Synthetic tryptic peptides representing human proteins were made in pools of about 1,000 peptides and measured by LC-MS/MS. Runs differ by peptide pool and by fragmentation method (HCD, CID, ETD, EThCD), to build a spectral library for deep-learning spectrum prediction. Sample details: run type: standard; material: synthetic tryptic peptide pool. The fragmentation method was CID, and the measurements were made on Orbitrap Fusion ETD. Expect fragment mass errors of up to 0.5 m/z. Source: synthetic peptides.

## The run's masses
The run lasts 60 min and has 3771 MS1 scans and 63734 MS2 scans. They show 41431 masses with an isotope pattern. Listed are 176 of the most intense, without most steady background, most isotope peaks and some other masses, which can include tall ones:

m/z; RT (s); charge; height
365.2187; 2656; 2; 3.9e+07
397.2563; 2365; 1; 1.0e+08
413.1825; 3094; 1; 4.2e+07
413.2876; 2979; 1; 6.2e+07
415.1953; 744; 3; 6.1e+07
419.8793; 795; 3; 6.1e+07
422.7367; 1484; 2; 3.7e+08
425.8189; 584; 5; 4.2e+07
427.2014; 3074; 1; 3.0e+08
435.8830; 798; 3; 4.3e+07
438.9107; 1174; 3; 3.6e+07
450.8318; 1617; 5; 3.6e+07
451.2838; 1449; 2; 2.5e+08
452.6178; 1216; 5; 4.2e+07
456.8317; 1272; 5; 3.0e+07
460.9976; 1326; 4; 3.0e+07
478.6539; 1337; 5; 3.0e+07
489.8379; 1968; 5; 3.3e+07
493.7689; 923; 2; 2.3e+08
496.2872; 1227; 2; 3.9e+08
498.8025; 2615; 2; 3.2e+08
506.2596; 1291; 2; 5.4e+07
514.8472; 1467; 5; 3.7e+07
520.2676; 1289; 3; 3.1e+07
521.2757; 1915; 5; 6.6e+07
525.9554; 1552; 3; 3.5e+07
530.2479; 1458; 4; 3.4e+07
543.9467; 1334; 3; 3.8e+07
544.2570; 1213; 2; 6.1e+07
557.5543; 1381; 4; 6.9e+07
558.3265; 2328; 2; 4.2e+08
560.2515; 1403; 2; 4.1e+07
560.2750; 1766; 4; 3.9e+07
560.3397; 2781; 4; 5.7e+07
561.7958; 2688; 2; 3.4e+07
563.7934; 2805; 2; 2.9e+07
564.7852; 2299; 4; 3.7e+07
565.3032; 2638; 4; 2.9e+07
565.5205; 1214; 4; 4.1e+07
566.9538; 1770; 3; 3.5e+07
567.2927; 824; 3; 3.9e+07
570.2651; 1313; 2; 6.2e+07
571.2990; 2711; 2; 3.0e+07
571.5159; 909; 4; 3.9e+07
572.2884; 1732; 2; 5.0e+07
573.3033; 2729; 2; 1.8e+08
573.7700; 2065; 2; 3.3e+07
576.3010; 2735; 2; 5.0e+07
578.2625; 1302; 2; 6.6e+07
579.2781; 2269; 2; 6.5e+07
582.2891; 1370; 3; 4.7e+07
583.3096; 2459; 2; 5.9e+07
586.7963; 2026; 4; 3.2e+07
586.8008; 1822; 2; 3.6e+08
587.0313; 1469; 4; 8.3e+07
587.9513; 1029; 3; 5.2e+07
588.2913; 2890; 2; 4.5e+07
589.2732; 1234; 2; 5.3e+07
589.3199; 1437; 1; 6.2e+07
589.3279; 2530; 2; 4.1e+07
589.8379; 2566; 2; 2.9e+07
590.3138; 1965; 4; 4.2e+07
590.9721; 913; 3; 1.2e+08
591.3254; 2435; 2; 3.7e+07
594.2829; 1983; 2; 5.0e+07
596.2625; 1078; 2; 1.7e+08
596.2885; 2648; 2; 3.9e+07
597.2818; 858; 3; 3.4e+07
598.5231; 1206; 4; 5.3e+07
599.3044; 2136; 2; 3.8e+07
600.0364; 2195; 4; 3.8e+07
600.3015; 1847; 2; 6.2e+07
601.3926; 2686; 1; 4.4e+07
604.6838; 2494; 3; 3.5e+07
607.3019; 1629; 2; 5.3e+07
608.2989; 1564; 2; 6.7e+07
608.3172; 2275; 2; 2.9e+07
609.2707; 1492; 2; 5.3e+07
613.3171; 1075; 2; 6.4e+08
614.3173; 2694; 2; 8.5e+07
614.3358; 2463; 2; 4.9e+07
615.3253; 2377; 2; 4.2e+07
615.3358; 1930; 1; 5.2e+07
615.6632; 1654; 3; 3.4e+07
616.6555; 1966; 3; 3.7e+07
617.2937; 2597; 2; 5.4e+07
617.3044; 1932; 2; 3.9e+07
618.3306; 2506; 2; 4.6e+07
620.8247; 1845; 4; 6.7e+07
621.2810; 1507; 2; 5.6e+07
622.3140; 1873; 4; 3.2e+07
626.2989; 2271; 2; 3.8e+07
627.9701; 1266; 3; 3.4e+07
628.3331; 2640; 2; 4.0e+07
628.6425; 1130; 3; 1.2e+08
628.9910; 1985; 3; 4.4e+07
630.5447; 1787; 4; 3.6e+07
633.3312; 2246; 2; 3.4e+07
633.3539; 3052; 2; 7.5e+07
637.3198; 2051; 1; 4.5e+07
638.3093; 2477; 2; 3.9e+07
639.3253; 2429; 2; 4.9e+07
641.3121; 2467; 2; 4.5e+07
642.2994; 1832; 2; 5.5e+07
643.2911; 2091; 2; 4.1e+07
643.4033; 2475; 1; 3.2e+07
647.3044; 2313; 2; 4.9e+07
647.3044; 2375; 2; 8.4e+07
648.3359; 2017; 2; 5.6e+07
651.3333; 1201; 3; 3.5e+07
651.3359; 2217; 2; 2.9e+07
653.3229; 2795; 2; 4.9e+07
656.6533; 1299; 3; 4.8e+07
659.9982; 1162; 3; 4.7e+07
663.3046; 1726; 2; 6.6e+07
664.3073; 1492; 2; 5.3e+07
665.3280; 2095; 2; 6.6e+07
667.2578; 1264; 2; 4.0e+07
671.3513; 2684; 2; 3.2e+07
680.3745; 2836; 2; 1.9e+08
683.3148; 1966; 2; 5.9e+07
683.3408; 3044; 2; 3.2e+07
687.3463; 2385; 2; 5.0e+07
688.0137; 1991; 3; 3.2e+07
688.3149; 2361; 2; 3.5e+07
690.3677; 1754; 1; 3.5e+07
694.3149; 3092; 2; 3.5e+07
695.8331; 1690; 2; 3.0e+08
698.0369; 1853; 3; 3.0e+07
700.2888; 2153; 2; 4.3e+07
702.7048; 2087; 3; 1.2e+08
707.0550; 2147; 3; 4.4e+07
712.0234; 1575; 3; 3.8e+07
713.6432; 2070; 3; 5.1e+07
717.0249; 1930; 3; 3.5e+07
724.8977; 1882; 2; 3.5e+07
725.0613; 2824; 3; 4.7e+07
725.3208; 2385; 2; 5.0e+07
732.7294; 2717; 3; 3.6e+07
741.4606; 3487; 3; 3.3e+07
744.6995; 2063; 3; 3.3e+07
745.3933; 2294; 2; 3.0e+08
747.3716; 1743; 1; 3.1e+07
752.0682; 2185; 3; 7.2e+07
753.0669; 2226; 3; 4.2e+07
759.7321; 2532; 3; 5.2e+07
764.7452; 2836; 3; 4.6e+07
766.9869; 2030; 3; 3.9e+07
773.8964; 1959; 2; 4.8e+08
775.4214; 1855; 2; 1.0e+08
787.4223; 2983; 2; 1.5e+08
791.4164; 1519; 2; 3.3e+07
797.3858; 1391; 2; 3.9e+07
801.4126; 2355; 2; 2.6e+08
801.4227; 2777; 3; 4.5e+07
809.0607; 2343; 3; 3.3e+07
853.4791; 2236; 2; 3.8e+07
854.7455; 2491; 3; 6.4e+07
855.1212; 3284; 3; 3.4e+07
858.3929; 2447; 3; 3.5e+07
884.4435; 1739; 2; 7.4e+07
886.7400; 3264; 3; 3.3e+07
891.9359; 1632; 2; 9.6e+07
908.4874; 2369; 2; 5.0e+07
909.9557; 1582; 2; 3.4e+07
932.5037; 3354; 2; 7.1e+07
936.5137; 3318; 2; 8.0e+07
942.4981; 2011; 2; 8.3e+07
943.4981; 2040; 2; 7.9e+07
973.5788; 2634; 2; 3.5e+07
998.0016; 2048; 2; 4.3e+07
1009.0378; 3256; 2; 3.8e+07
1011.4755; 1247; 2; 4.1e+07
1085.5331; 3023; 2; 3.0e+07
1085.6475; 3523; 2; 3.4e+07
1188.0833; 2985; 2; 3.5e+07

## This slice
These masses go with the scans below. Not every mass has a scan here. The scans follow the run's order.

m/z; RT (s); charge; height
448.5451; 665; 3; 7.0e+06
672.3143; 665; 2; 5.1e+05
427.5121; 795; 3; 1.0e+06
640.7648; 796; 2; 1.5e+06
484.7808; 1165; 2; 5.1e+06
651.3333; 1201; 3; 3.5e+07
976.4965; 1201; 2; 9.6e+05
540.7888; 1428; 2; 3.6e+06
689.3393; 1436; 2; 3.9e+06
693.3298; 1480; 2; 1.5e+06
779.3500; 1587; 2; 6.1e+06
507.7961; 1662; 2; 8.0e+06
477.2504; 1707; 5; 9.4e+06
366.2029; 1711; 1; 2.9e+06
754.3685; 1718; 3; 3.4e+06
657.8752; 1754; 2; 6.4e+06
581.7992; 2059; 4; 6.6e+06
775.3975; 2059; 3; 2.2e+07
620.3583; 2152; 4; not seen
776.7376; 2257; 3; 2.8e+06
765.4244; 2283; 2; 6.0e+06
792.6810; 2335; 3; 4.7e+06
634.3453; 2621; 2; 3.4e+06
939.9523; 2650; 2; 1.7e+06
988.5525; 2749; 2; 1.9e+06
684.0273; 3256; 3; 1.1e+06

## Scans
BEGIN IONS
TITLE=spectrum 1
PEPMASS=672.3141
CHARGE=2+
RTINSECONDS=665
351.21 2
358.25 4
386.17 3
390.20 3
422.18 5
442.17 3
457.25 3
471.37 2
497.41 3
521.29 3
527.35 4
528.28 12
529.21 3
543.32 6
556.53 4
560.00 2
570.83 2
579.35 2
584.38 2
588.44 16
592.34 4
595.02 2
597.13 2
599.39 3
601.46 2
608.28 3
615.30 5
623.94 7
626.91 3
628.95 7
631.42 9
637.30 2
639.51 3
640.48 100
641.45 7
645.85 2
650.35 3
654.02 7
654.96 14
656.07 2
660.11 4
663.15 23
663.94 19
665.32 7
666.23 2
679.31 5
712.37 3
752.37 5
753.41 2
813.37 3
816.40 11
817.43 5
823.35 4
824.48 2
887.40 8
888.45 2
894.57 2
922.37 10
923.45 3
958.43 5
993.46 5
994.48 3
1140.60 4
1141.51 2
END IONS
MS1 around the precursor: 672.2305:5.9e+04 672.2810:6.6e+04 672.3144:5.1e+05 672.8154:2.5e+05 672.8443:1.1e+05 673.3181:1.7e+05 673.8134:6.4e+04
Peaks accounted for: {"y3 +M(ox)GK": 351.21, "y4 +A": 422.18, "y5 +V": 521.29, "y6 +A": 592.34, "y7 +S": 679.31, "y8 +H": 816.40, "y9 +A": 887.40, "y10 +A": 958.43, "y12++ +GC(cam)": 588.44, "b4": 386.17, "b5 +A": 457.25, "b6 +A": 528.28, "b7 +H": 665.32, "b8 +S": 752.37, "b9 +A": 823.35, "b10 +V": 922.37, "b11 +A": 993.46, "b12 +M(ox)": 1140.60, "a4": 358.25, "a7": 637.30, "precursor-H2O++": 663.15, "b6 M+1": 529.21, "b7 M+1": 666.23, "b8 M+1": 753.41, "y8 M+1": 817.43, "b9 M+1": 824.48, "y9 M+1": 888.45, "b10 M+1": 923.45, "b11 M+1": 994.48, "b12 M+1": 1141.51}
Candidates, best first:
#1 PAGC(cam)AAHSAVAM(ox)GK | secure

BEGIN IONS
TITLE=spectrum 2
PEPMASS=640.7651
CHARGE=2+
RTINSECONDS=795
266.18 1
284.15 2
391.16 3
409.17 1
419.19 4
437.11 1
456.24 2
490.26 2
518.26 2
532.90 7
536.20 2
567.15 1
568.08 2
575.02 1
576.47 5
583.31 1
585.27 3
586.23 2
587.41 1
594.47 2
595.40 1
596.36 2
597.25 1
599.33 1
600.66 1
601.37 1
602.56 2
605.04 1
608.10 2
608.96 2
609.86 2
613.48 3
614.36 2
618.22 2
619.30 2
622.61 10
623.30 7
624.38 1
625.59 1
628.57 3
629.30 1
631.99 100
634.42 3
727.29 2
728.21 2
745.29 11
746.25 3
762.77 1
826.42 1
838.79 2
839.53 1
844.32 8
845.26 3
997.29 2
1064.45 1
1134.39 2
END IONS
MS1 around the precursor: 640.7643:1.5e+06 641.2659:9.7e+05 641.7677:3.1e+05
Peaks accounted for: {"y2 +HK": 284.15, "y5 +EGD": 585.27, "y6 +C(cam)": 745.29, "y7 +V": 844.32, "y9++ +GY": 532.90, "y10++ +S": 576.47, "b4-H2O": 419.19, "b5-H2O": 518.26, "precursor-H2O++": 631.99, "y6 M+1": 746.25, "y7 M+1": 845.26}
Candidates, best first:
#1 ESGYVC(cam)EGDHK | secure

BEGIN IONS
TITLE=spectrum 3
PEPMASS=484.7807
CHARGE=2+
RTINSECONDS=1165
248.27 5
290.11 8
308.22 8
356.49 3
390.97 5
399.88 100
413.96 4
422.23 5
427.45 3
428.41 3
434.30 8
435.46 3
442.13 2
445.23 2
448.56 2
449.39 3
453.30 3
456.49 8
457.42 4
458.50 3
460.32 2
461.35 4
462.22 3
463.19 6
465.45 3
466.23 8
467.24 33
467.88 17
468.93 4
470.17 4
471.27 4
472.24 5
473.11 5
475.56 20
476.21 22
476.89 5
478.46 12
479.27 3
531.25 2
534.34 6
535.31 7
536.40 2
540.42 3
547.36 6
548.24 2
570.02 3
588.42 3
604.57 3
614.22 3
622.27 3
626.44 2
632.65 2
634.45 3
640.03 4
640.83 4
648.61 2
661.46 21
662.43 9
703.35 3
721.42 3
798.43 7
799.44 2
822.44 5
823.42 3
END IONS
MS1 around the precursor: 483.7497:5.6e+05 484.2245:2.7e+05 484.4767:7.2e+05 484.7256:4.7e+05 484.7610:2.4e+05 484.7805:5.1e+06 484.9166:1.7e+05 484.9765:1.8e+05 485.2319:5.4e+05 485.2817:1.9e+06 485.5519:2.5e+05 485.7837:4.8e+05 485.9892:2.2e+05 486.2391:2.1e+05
Peaks accounted for: {"y2 +TK": 248.27, "y4 +SV": 434.30, "y5 +I": 547.36, "y6 +N": 661.46, "y7 +H": 798.43, "y7++": 399.88, "b3 +GLH": 308.22, "b4 +N": 422.23, "b5 +I": 535.31, "b6 +S": 622.27, "b7 +V": 721.42, "b8 +T": 822.44, "b3-H2O": 290.11, "precursor-H2O++": 475.56, "b5 M+1": 536.40, "y5 M+1": 548.24, "y6 M+1": 662.43, "y7 M+1": 799.44, "b8 M+1": 823.42}
Candidates, best first:
#1 GLHNISVTK | secure

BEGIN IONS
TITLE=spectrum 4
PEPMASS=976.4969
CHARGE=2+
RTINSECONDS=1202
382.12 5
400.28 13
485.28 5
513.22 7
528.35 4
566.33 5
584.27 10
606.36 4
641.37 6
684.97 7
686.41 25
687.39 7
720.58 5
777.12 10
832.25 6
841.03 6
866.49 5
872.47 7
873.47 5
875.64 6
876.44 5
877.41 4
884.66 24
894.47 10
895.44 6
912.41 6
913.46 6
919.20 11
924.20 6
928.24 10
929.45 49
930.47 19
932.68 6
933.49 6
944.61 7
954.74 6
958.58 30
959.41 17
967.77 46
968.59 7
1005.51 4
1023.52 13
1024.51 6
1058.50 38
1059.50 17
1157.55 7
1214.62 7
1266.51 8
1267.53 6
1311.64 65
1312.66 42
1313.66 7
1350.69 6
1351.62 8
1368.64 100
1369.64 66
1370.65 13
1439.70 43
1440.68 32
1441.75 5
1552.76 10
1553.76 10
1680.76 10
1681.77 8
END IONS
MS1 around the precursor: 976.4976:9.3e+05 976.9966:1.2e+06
Peaks accounted for: {"y3 +KPR": 400.28, "y4 +Q": 528.35, "y6 +GT": 686.41, "y8 +GE": 872.47, "y9 +G": 929.45, "y10 +E": 1058.50, "y11 +V": 1157.55, "y12 +G": 1214.62, "y13 +P": 1311.64, "y14 +G": 1368.64, "y14++": 684.97, "y15 +A": 1439.70, "y16 +L": 1552.76, "y16++": 777.12, "y18++ +SQ": 884.66, "y19++ +S": 928.24, "b5": 513.22, "b6 +A": 584.27, "b7 +G": 641.37, "b10 +PGV": 894.47, "b11 +E": 1023.52, "b14 +GGE": 1266.51, "y9-NH3": 912.41, "y14-H2O": 1350.69, "y14-NH3": 1351.62, "y19-H2O++": 919.20, "b4-H2O": 382.12, "b6-H2O": 566.33, "b11-H2O": 1005.51, "a5": 485.28, "a10": 866.49, "b18 or y17": 1680.76, "precursor-H2O++": 967.77, "y6 M+1": 687.39, "y8 M+1": 873.47, "b10 M+1": 895.44, "y9 M+1": 930.47, "b11 M+1": 1024.51, "y10 M+1": 1059.50, "b14 M+1": 1267.53, "y13 M+1": 1312.66, "y14 M+1": 1369.64, "y15 M+1": 1440.68, "y16 M+1": 1553.76}
Candidates, best first:
#1 PSSQLAGPGVEGGEGTQKPR | secure

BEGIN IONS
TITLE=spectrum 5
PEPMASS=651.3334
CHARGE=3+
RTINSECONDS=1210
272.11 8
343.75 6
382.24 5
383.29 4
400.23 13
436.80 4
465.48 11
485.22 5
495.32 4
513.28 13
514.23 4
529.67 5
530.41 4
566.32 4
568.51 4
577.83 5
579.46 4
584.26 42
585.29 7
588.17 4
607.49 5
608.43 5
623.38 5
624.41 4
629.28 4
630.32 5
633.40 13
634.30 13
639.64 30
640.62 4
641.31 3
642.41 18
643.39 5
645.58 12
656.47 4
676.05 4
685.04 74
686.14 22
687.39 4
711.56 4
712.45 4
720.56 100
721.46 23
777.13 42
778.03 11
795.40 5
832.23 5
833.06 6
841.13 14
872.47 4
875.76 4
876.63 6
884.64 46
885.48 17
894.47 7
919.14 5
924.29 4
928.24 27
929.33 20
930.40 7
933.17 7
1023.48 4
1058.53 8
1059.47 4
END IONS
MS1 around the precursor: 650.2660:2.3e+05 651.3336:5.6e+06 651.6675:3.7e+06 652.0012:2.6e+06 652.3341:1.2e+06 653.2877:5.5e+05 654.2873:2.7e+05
The same neutral mass as scan 4, at another charge and at about the same time. Shared peaks include scan 4's b10, b11, y3, y8, y10, y14++, y18++ and y19++.
Peaks accounted for: {"y3 +KPR": 400.23, "y5 +TQ": 629.28, "y8 +GEG": 872.47, "y9++ +G": 465.48, "y10 +E": 1058.53, "y11++ +V": 579.46, "y13++ +PG": 656.47, "y14++ +G": 685.04, "y15++ +A": 720.56, "y18++ +SQL": 884.64, "y19++ +S": 928.24, "b5": 513.28, "b6 +A": 584.26, "b7 +G": 641.31, "b9 +PG": 795.40, "b10 +V": 894.47, "b11 +E": 1023.48, "b14++ +GGE": 634.30, "b5-H2O": 495.32, "b6-H2O": 566.32, "b7-H2O": 623.38, "y16++ or b17++": 777.13, "y17++ or b18++": 841.13, "precursor-H2O+++": 645.58, "b5 M+1": 514.23, "b6 M+1": 585.29, "y10 M+1": 1059.47}
Candidates, best first:
#1 PSSQLAGPGVEGGEGTQKPR | secure

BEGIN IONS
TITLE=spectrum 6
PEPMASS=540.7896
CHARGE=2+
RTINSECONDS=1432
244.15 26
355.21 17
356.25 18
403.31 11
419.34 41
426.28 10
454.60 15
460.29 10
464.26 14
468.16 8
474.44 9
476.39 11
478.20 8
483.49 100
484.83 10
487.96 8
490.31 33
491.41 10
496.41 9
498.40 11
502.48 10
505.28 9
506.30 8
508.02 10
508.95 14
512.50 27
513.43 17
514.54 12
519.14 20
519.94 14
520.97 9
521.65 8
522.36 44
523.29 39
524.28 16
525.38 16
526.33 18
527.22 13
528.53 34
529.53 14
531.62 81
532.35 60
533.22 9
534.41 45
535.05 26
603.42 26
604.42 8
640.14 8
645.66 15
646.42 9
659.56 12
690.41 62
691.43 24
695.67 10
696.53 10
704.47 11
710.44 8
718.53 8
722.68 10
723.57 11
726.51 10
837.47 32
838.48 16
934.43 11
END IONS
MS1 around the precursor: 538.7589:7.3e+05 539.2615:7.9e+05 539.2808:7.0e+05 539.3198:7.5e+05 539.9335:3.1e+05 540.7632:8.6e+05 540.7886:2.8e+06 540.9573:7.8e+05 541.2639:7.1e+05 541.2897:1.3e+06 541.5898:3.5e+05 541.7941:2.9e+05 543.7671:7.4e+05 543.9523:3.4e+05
Peaks accounted for: {"y4": 403.31, "y5 +S": 490.31, "y6 +L": 603.42, "y7 +S": 690.41, "y8 +F": 837.47, "y8++": 419.34, "y10++ +GA": 483.49, "b3 +DGA": 244.15, "b5 +FS": 478.20, "b10": 934.43, "precursor-H2O++": 531.62, "y5 M+1": 491.41, "y6 M+1": 604.42, "y7 M+1": 691.43, "y8 M+1": 838.48}
Candidates, best first:
#1 DGAFSLSGKAK | secure

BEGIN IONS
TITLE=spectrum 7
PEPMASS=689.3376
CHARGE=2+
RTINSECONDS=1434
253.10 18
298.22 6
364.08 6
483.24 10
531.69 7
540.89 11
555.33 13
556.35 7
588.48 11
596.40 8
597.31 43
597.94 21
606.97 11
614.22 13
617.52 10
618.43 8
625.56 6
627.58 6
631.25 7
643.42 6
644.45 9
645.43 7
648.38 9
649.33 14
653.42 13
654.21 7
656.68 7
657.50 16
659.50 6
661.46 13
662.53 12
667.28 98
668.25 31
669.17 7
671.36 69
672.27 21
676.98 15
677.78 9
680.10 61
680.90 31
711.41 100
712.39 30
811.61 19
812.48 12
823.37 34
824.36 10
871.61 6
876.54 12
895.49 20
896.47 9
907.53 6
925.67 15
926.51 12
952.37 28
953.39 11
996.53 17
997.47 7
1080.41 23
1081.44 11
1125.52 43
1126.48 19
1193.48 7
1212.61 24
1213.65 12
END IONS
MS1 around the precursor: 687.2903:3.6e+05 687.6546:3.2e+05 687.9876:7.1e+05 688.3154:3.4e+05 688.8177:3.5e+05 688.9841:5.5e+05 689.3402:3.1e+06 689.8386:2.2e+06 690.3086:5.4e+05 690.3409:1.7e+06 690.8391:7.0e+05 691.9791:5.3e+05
Peaks accounted for: {"y2 +SM(ox)": 253.10, "y4 +TE": 483.24, "y6 +PS": 667.28, "y7 +R": 823.37, "y8 +E": 952.37, "y9 +Q": 1080.41, "y9++": 540.89, "y10 +L": 1193.48, "y10++": 597.31, "b3 +ALL": 298.22, "b5 +QE": 555.33, "b6 +R": 711.41, "b8 +PS": 895.49, "b9 +T": 996.53, "b10 +E": 1125.52, "b11 +S": 1212.61, "b11++": 606.97, "y3-H2O": 364.08, "y9-H2O++": 531.69, "precursor-H2O++": 680.10, "y6 M+1": 668.25, "b6 M+1": 712.39, "y7 M+1": 824.36, "b8 M+1": 896.47, "y8 M+1": 953.39, "b9 M+1": 997.47, "y9 M+1": 1081.44, "b10 M+1": 1126.48, "b11 M+1": 1213.65}
Candidates, best first:
#1 ALLQERPSTESM(ox) | secure

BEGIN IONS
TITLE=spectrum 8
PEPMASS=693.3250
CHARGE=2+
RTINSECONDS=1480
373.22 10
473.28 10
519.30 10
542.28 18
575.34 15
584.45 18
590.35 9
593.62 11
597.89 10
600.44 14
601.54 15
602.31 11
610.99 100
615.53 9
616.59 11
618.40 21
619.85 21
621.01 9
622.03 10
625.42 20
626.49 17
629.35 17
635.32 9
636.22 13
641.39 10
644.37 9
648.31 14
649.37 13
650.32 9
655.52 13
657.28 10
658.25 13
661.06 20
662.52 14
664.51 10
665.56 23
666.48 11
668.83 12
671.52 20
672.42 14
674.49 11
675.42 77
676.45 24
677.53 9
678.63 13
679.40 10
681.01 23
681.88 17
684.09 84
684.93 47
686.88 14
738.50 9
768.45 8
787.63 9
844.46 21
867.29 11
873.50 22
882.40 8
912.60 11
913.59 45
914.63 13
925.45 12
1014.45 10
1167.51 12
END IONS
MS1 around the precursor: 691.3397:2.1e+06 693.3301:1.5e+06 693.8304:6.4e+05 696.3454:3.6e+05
Peaks accounted for: {"y4": 542.28, "y7 +FSH": 913.59, "b4": 473.28, "b7 +FSH": 844.46, "b9 +C(cam)Y": 1167.51, "precursor-H2O++": 684.09, "y7 M+1": 914.63}
Candidates, best first:
#1 AKC(cam)LFSHC(cam)YSL | favoured

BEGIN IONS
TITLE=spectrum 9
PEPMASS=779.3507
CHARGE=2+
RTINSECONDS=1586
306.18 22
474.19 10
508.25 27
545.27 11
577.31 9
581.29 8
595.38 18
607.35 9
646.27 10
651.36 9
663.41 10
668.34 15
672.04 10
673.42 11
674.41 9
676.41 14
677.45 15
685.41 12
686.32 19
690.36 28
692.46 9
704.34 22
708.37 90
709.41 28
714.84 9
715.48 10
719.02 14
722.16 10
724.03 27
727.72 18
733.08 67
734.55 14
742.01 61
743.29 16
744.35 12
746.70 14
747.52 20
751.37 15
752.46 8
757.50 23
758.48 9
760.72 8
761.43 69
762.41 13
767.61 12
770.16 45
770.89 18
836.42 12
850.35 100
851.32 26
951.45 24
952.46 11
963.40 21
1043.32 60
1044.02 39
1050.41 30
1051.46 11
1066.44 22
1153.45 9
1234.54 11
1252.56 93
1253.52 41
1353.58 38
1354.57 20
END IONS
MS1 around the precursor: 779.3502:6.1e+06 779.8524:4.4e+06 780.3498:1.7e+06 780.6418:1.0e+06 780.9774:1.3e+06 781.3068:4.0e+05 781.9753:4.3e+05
Peaks accounted for: {"y3 +TEG": 306.18, "y6 +DSV": 607.35, "y7 +D": 722.16, "y9 +AG": 850.35, "y10 +I": 963.40, "y11 +S": 1050.41, "b4": 508.25, "b5 +S": 595.38, "b6 +I": 708.37, "b8 +AG": 836.42, "b9 +D": 951.45, "b10 +D": 1066.44, "b11 +S": 1153.45, "b12 +V": 1252.56, "b13 +T": 1353.58, "b13++": 677.45, "b14++ +E": 742.01, "y5-H2O": 474.19, "b5-H2O": 577.31, "b6-H2O": 690.36, "b7-H2O": 761.43, "b12-H2O": 1234.54, "a7": 751.37, "precursor-H2O++": 770.16, "b6 M+1": 709.41, "b7-H2O M+1": 762.41, "y9 M+1": 851.32, "b9 M+1": 952.46, "y11 M+1": 1051.46, "b12 M+1": 1253.52, "b13 M+1": 1354.57}
Candidates, best first:
#1 SKEYSIAGDDSVTEG | secure

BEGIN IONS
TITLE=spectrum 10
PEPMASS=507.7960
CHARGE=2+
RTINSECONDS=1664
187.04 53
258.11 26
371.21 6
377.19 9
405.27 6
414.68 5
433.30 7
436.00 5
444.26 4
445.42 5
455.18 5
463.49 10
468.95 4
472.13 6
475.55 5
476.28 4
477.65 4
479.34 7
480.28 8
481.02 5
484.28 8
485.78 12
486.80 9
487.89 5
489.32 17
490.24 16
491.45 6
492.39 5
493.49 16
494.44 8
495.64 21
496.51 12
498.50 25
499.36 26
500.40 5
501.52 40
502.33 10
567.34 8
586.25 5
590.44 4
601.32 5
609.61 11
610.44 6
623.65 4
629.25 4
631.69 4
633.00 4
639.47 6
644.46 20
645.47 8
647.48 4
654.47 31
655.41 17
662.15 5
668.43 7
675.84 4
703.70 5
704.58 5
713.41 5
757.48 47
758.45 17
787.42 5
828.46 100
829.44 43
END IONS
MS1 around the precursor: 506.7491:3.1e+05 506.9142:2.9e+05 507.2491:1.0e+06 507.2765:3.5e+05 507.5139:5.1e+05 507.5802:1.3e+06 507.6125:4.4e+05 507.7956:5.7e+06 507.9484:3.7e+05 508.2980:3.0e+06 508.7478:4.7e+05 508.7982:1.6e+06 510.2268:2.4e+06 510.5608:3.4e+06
Peaks accounted for: {"y2 +PA": 187.04, "y3 +A": 258.11, "y4 +I": 371.21, "y5 +I": 484.28, "y8 +ESS": 787.42, "b4": 444.26, "b6 +SI": 644.46, "b7 +I": 757.48, "b8 +A": 828.46, "b9++ +P": 463.49, "b6 M+1": 645.47, "b7 M+1": 758.45, "b8 M+1": 829.44}
Candidates, best first:
#1 VKESSIIAPA | secure

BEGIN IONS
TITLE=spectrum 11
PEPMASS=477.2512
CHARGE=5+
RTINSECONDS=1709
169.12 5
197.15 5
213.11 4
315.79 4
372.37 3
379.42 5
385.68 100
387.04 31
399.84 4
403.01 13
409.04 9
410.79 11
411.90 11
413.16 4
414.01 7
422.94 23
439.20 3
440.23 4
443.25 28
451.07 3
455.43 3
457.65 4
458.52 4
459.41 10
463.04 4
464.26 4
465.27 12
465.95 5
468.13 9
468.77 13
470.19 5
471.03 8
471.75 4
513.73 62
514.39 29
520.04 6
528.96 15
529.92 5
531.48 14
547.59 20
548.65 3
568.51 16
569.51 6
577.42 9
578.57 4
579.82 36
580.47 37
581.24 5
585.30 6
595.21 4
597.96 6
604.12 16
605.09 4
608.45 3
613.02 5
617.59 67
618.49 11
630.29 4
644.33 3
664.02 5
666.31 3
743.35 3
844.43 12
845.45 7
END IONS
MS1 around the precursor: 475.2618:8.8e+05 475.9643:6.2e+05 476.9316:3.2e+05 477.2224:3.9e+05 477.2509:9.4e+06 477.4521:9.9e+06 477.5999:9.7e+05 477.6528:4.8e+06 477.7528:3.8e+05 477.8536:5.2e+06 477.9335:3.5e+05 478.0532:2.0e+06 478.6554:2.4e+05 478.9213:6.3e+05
Peaks accounted for: {"y9++": 531.48, "y10++ +P": 579.82, "y11+++ +A": 410.79, "y12++ +P": 664.02, "y12+++": 443.25, "y14+++ +PD": 513.73, "y15+++ +T": 547.59, "b6": 630.29, "b7 +L": 743.35, "b8 +T": 844.43, "b8++": 422.94, "b10++ +PD": 528.96, "b11++ +P": 577.42, "b11-H2O++": 568.51, "b8 M+1": 845.45}
Candidates, best first:
#1 AKSELTLTPDPAPPM(ox)AHSPLHR | secure

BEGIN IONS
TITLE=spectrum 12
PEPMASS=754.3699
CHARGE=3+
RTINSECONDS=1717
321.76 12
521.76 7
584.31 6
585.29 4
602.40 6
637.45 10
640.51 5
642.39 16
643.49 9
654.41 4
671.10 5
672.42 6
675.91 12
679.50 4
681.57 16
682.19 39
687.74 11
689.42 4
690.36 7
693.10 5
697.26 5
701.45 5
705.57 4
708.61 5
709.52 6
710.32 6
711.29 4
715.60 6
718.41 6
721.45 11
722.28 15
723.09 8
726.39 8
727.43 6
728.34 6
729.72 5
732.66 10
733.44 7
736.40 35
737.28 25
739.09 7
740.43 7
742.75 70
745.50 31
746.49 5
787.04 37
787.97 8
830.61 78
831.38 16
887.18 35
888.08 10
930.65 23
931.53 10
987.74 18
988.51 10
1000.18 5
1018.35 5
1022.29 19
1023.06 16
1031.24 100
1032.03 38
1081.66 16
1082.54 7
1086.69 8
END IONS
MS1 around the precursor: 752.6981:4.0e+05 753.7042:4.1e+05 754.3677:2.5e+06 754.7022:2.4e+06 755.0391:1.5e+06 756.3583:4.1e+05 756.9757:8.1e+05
Peaks accounted for: {"y5": 642.39, "y5++": 321.76, "y14++": 787.04, "y15++ +S": 830.61, "y16++ +L": 887.18, "y17++ +S": 930.65, "y18++ +N": 987.74, "y19++ +S": 1031.24, "y19+++": 687.74, "y20++ +T": 1081.66, "y20+++": 721.45, "b6": 602.40, "b7 +S": 689.42, "y6-NH3": 740.43, "b6-H2O": 584.31, "b7-NH3": 672.42, "y5 M+1": 643.49}
Candidates, best first:
#1 VTSNSLSGTQEDGLDDPRLEK | secure

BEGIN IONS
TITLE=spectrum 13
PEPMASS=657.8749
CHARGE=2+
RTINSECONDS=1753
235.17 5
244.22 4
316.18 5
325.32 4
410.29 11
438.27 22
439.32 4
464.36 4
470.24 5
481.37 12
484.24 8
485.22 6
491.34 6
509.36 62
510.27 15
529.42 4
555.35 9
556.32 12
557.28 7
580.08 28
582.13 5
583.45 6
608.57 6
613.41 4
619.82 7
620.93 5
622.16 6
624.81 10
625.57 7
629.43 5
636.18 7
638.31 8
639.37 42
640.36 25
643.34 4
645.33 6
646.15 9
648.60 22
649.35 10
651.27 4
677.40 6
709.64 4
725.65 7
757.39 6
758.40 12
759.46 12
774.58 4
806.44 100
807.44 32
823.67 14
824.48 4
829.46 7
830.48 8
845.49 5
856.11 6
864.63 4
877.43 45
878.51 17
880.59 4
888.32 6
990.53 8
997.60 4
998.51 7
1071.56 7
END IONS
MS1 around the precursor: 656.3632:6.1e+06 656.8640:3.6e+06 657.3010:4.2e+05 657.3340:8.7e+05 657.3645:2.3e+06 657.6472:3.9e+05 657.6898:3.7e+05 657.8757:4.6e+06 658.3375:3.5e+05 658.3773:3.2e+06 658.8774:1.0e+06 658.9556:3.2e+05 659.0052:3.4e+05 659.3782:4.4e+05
Peaks accounted for: {"y2 +PK": 244.22, "y4 +PE": 470.24, "y6 +PA": 638.31, "y8 +PA": 806.44, "y9 +A": 877.43, "y10 +L": 990.53, "y12++ +PA": 580.08, "b4": 325.32, "b5 +L": 438.27, "b6 +A": 509.36, "b8 +PA": 677.40, "b9 +P": 774.58, "b10 +A": 845.49, "b12 +PE": 1071.56, "b6-H2O": 491.34, "a5": 410.29, "a6": 481.37, "b6 M+1": 510.27, "y8 M+1": 807.44, "y9 M+1": 878.51}
Candidates, best first:
#1 VGPALAPAPAPEPK | secure

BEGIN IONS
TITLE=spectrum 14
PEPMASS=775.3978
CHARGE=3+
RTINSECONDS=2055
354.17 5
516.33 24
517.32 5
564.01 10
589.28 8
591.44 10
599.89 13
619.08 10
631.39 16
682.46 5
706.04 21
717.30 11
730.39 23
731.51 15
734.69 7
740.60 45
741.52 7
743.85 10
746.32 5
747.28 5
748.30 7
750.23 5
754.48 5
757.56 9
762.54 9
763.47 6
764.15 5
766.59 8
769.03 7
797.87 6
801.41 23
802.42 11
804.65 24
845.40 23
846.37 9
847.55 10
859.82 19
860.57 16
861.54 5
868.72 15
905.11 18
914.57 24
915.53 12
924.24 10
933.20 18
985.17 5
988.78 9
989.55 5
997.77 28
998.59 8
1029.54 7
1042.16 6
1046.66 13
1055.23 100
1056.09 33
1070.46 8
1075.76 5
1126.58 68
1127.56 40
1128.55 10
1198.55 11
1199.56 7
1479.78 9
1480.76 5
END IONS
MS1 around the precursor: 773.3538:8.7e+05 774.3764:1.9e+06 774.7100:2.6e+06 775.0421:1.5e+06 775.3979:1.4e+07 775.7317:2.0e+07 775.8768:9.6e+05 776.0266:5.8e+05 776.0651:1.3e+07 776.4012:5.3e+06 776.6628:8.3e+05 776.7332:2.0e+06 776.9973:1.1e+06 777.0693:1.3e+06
Peaks accounted for: {"y10": 1126.58, "y10++": 564.01, "y13 +PQQ": 1479.78, "y13++": 740.60, "y14++ +K": 804.65, "y15++ +Q": 868.72, "y16++ +E": 933.20, "y17++ +E": 997.77, "y18++ +D": 1055.23, "b5": 589.28, "b6 +Q": 717.30, "b7 +K": 845.40, "b9 +PQ": 1070.46, "b10 +Q": 1198.55, "b10++": 599.89, "b7 M+1": 846.37, "y10 M+1": 1127.56, "b10 M+1": 1199.56, "y13 M+1": 1480.76}
Candidates, best first:
#1 SKDEEQKPQQRPDLAVDVLE | probable

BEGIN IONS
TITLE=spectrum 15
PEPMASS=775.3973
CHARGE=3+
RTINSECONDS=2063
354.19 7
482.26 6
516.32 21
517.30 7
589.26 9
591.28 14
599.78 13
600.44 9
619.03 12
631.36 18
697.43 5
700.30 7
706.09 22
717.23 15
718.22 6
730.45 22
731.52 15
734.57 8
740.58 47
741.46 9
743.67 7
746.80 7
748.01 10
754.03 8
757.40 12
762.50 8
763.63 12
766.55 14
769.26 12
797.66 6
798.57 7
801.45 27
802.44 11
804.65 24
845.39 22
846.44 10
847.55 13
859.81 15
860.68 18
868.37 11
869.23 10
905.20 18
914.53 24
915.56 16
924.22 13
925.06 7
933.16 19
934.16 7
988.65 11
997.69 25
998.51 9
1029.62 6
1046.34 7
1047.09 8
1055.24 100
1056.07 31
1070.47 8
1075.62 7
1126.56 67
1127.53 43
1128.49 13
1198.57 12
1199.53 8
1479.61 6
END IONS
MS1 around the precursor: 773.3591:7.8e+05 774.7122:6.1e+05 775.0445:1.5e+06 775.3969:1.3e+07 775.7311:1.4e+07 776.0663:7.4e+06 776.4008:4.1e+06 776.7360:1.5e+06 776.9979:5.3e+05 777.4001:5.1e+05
Same precursor as scan 14 and at about the same time. Recurring here: that scan's y10, y13, y13++, y14++, y15++, y16++, y17++ and y18++.
Peaks accounted for: {"y10": 1126.56, "y13 +PQQ": 1479.61, "y13++": 740.58, "y14++ +K": 804.65, "y15++ +Q": 868.37, "y16++ +E": 933.16, "y17++ +E": 997.69, "y18++ +D": 1055.24, "b5": 589.26, "b6 +Q": 717.23, "b7 +K": 845.39, "b9 +PQ": 1070.47, "b10 +Q": 1198.57, "b10++": 599.78, "y11-H2O++": 619.03, "y17-H2O++": 988.65, "b6-NH3": 700.30, "b6 M+1": 718.22, "b7 M+1": 846.44, "y10 M+1": 1127.53, "b10 M+1": 1199.53}
Candidates, best first:
#1 SKDEEQKPQQRPDLAVDVLE | probable

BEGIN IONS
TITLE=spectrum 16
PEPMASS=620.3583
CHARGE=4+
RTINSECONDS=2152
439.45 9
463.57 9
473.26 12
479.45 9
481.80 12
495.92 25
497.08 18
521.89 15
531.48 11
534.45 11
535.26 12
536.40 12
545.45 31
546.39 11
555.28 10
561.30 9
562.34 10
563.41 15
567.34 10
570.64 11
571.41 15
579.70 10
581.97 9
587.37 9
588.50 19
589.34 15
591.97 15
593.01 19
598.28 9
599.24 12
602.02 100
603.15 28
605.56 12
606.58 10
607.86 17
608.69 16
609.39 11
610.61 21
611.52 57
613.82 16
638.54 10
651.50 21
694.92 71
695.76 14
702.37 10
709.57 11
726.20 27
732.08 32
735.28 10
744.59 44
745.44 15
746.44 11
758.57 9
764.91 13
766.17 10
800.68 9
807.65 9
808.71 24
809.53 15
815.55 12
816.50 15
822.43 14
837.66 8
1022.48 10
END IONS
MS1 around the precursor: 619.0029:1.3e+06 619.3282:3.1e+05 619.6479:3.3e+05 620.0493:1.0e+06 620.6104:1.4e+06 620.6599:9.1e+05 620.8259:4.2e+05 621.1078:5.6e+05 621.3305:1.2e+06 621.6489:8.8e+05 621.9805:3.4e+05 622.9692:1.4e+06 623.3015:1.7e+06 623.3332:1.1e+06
Peaks accounted for: {"y10++": 638.54, "y11++ +L": 694.92, "y18+++": 732.08, "b10++": 602.02, "b12++ +ER": 744.59}
Candidates, best first:
#1 RQVILLHTELERSLEYLPLR | favoured

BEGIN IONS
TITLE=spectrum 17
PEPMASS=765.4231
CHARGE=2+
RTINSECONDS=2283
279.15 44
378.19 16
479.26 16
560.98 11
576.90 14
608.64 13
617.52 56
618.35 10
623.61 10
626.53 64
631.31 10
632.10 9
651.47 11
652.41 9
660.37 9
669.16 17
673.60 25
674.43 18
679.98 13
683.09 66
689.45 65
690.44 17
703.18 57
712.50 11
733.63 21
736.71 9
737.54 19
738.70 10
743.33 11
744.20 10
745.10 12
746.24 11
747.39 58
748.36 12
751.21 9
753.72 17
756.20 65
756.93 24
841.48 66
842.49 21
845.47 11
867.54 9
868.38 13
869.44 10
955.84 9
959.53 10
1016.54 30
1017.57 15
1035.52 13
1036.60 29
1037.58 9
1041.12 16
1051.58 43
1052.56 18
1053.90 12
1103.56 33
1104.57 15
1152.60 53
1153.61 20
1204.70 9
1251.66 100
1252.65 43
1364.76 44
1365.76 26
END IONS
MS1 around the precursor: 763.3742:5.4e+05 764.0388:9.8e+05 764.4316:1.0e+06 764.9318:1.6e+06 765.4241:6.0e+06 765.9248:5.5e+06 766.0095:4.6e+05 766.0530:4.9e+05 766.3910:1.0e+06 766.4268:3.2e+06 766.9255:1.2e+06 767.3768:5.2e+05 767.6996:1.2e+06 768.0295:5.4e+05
Peaks accounted for: {"y2 +IM(ox)": 279.15, "y3 +V": 378.19, "y4 +T": 479.26, "y6 +PL": 689.45, "y7 +R": 845.47, "y8 +N": 959.53, "y9 +G": 1016.54, "y10 +S": 1103.56, "y12++ +EL": 673.60, "b8": 841.48, "b10 +PL": 1051.58, "b11 +T": 1152.60, "b12 +V": 1251.66, "b12++": 626.53, "b13 +I": 1364.76, "b13++": 683.09, "precursor-H2O++": 756.20, "y6 M+1": 690.44, "b8 M+1": 842.49, "y9 M+1": 1017.57, "b10 M+1": 1052.56, "y10 M+1": 1104.57, "b11 M+1": 1153.61, "b12 M+1": 1252.65, "b13 M+1": 1365.76}
Candidates, best first:
#1 IAELSGNRPLTVIM(ox) | secure

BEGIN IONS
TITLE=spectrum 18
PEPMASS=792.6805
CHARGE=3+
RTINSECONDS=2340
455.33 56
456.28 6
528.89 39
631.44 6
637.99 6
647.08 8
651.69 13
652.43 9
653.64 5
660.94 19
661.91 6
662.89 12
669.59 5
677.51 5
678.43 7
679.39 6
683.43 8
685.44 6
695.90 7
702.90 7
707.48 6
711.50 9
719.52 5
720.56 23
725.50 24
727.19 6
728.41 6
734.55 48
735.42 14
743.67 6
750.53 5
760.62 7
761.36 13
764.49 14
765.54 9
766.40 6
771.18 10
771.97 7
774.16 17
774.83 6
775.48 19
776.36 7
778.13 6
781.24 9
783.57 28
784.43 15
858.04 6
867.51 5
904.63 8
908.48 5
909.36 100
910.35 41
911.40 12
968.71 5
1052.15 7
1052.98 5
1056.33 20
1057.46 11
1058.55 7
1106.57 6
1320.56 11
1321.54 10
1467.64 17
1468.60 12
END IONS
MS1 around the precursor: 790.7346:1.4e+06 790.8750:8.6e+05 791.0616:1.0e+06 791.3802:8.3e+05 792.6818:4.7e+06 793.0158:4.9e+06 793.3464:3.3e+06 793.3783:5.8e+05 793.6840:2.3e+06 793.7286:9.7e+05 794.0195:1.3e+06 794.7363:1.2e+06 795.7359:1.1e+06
Peaks accounted for: {"y7": 909.36, "y7++": 455.33, "y8 +F": 1056.33, "y8++": 528.89, "y11++ +DSY": 711.50, "b6": 727.19, "b11": 1320.56, "b11++": 660.94, "b12 +F": 1467.64, "b12++": 734.55, "b15++ +PEN": 904.63, "b11-H2O++": 651.69, "b12-H2O++": 725.50, "y5 or y16+++": 683.43, "y7 M+1": 910.35, "y8 M+1": 1057.46, "b11 M+1": 1321.54, "b12 M+1": 1468.60}
Candidates, best first:
#1 ISEHFLVEDSYFPENM(ox)C(cam)SR | secure

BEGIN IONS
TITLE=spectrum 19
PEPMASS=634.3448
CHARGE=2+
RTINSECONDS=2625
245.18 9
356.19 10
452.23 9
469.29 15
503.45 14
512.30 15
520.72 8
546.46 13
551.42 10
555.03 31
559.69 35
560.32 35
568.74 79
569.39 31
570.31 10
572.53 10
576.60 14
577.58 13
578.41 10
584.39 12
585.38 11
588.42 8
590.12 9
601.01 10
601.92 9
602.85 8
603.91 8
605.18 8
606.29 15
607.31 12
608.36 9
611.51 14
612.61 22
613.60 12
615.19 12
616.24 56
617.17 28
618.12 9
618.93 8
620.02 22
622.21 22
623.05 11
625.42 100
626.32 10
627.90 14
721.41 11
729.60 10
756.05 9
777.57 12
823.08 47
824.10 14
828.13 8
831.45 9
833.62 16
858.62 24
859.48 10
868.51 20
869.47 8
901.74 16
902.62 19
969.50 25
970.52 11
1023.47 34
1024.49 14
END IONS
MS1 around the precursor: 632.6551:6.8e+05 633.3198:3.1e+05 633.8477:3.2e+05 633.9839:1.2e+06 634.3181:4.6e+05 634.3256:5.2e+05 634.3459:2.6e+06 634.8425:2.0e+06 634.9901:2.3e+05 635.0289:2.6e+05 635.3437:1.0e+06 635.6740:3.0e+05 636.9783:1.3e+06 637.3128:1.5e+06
Peaks accounted for: {"y2 +LL": 245.18, "y6": 584.39, "y7 +H": 721.41, "y8 +F": 868.51, "y9 +T": 969.50, "y10++ +A": 520.72, "b11": 1023.47, "b12++ +L": 568.74, "y3-NH3": 356.19, "precursor-H2O++": 625.42, "y8 M+1": 869.47, "y9 M+1": 970.52, "b11 M+1": 1024.49}
Candidates, best first:
#1 GGLATFHGPGQLL | secure

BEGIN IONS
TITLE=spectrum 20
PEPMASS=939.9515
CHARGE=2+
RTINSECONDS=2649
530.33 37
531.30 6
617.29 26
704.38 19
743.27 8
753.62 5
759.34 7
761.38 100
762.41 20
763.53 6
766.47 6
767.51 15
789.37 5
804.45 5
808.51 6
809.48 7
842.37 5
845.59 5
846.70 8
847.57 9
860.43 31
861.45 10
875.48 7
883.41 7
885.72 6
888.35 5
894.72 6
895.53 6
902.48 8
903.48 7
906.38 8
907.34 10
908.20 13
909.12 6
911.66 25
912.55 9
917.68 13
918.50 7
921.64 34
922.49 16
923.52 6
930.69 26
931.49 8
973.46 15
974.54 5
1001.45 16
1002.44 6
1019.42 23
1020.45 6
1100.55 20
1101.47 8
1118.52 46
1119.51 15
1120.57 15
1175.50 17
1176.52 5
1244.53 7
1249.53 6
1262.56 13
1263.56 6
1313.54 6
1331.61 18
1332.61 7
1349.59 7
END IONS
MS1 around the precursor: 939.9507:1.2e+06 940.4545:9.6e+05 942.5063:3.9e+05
Peaks accounted for: {"y6": 530.33, "y7 +S": 617.29, "y8 +S": 704.38, "y9 +G": 761.38, "y10 +V": 860.43, "y11 +L": 973.46, "y12 +F": 1120.57, "y13 +E": 1249.53, "b6": 759.34, "b7 +F": 906.38, "b8 +L": 1019.42, "b9 +V": 1118.52, "b10 +G": 1175.50, "b11 +S": 1262.56, "b12 +S": 1349.59, "y10-H2O": 842.37, "b7-H2O": 888.35, "b8-H2O": 1001.45, "b9-H2O": 1100.55, "b11-H2O": 1244.53, "b12-H2O": 1331.61, "y6 M+1": 531.30, "y9 M+1": 762.41, "y10 M+1": 861.45, "y11 M+1": 974.54, "b8 M+1": 1020.45, "b9 M+1": 1119.51, "b10 M+1": 1176.52, "b11 M+1": 1263.56}
Candidates, best first:
#1 VSWEQEFLVGSSPGGSGR | secure

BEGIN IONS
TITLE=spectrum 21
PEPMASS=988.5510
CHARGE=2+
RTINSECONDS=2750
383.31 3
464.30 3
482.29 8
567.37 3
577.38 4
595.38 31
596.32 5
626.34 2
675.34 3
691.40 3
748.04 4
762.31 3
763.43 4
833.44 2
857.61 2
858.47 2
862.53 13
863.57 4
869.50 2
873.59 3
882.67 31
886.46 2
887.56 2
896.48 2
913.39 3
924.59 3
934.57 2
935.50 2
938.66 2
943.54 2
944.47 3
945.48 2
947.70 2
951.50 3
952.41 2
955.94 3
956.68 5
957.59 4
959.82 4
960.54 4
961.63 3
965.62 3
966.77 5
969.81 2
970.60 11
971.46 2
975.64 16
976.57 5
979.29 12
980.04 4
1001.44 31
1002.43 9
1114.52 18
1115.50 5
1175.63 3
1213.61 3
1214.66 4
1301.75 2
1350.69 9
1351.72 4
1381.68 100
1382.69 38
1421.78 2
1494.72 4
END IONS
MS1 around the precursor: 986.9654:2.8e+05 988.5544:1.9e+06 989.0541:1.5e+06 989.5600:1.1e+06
Peaks accounted for: {"y6": 675.34, "y7 +S": 762.31, "y8 +A": 833.44, "y10 +PA": 1001.44, "y11 +L": 1114.52, "y12 +V": 1213.61, "y14 +PA": 1381.68, "y14++": 691.40, "y15 +I": 1494.72, "y15++": 748.04, "y18++ +PTA": 882.67, "b5": 482.29, "b6 +I": 595.38, "b8 +PA": 763.43, "b9 +V": 862.53, "b10 +L": 975.64, "b13 +PAA": 1214.66, "b14 +S": 1301.75, "y9-H2O": 886.46, "b5-H2O": 464.30, "b6-H2O": 577.38, "a4": 383.31, "a6": 567.37, "a10": 947.70, "precursor-H2O++": 979.29, "b6 M+1": 596.32, "b9 M+1": 863.57, "b10 M+1": 976.57, "y10 M+1": 1002.43, "y11 M+1": 1115.50, "y14 M+1": 1382.69}
Candidates, best first:
#1 VLPTAIPAVLPAASPC(cam)SSPK | secure

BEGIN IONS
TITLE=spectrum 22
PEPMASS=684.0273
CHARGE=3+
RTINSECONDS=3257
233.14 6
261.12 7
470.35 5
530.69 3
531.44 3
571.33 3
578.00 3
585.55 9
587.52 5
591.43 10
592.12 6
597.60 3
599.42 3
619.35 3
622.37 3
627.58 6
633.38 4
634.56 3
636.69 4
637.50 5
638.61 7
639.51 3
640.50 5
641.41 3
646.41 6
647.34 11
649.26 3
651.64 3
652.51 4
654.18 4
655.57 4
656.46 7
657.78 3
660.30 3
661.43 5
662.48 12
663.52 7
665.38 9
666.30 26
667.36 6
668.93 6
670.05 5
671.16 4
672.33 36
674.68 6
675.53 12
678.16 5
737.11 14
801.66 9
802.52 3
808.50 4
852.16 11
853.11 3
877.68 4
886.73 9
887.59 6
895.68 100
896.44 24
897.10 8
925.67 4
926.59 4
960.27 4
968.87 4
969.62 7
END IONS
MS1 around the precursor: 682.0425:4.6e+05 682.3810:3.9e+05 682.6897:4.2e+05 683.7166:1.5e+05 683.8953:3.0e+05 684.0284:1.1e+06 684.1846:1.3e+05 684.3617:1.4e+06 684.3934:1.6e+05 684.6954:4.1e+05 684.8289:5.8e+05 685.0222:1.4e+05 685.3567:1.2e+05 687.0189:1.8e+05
Peaks accounted for: {"y6": 662.48, "y13++": 737.11, "y14++ +E": 801.66, "y15++ +T": 852.16, "y16++ +S": 895.68, "b2 +LF": 261.12, "y16-H2O++": 886.73, "y16-H2O+++": 591.43, "a2": 233.14}
Candidates, best first:
#1 LFSTELSVLHNFFSPSPK | secure

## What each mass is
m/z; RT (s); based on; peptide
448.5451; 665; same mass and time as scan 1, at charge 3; PAGC(cam)AAHSAVAM(ox)GK
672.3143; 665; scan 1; PAGC(cam)AAHSAVAM(ox)GK
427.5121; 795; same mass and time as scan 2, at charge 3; ESGYVC(cam)EGDHK
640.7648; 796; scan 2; ESGYVC(cam)EGDHK
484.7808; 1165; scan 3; GLHNISVTK
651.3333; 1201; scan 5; PSSQLAGPGVEGGEGTQKPR
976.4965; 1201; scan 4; PSSQLAGPGVEGGEGTQKPR
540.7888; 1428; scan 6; DGAFSLSGKAK
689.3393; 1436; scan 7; ALLQERPSTESM(ox)
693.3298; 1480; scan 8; AKC(cam)LFSHC(cam)YSL (uncertain)
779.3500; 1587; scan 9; SKEYSIAGDDSVTEG
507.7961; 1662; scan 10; VKESSIIAPA
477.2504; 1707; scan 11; AKSELTLTPDPAPPM(ox)AHSPLHR
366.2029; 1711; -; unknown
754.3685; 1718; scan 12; VTSNSLSGTQEDGLDDPRLEK
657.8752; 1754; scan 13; VGPALAPAPAPEPK
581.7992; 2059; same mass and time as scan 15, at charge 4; SKDEEQKPQQRPDLAVDVLE
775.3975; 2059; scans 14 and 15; SKDEEQKPQQRPDLAVDVLE
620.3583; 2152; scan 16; RQVILLHTELERSLEYLPLR (uncertain)
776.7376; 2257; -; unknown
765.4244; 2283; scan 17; IAELSGNRPLTVIM(ox)
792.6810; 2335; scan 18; ISEHFLVEDSYFPENM(ox)C(cam)SR
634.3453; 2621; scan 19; GGLATFHGPGQLL
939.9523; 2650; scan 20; VSWEQEFLVGSSPGGSGR
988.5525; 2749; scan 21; VLPTAIPAVLPAASPC(cam)SSPK
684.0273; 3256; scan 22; LFSTELSVLHNFFSPSPK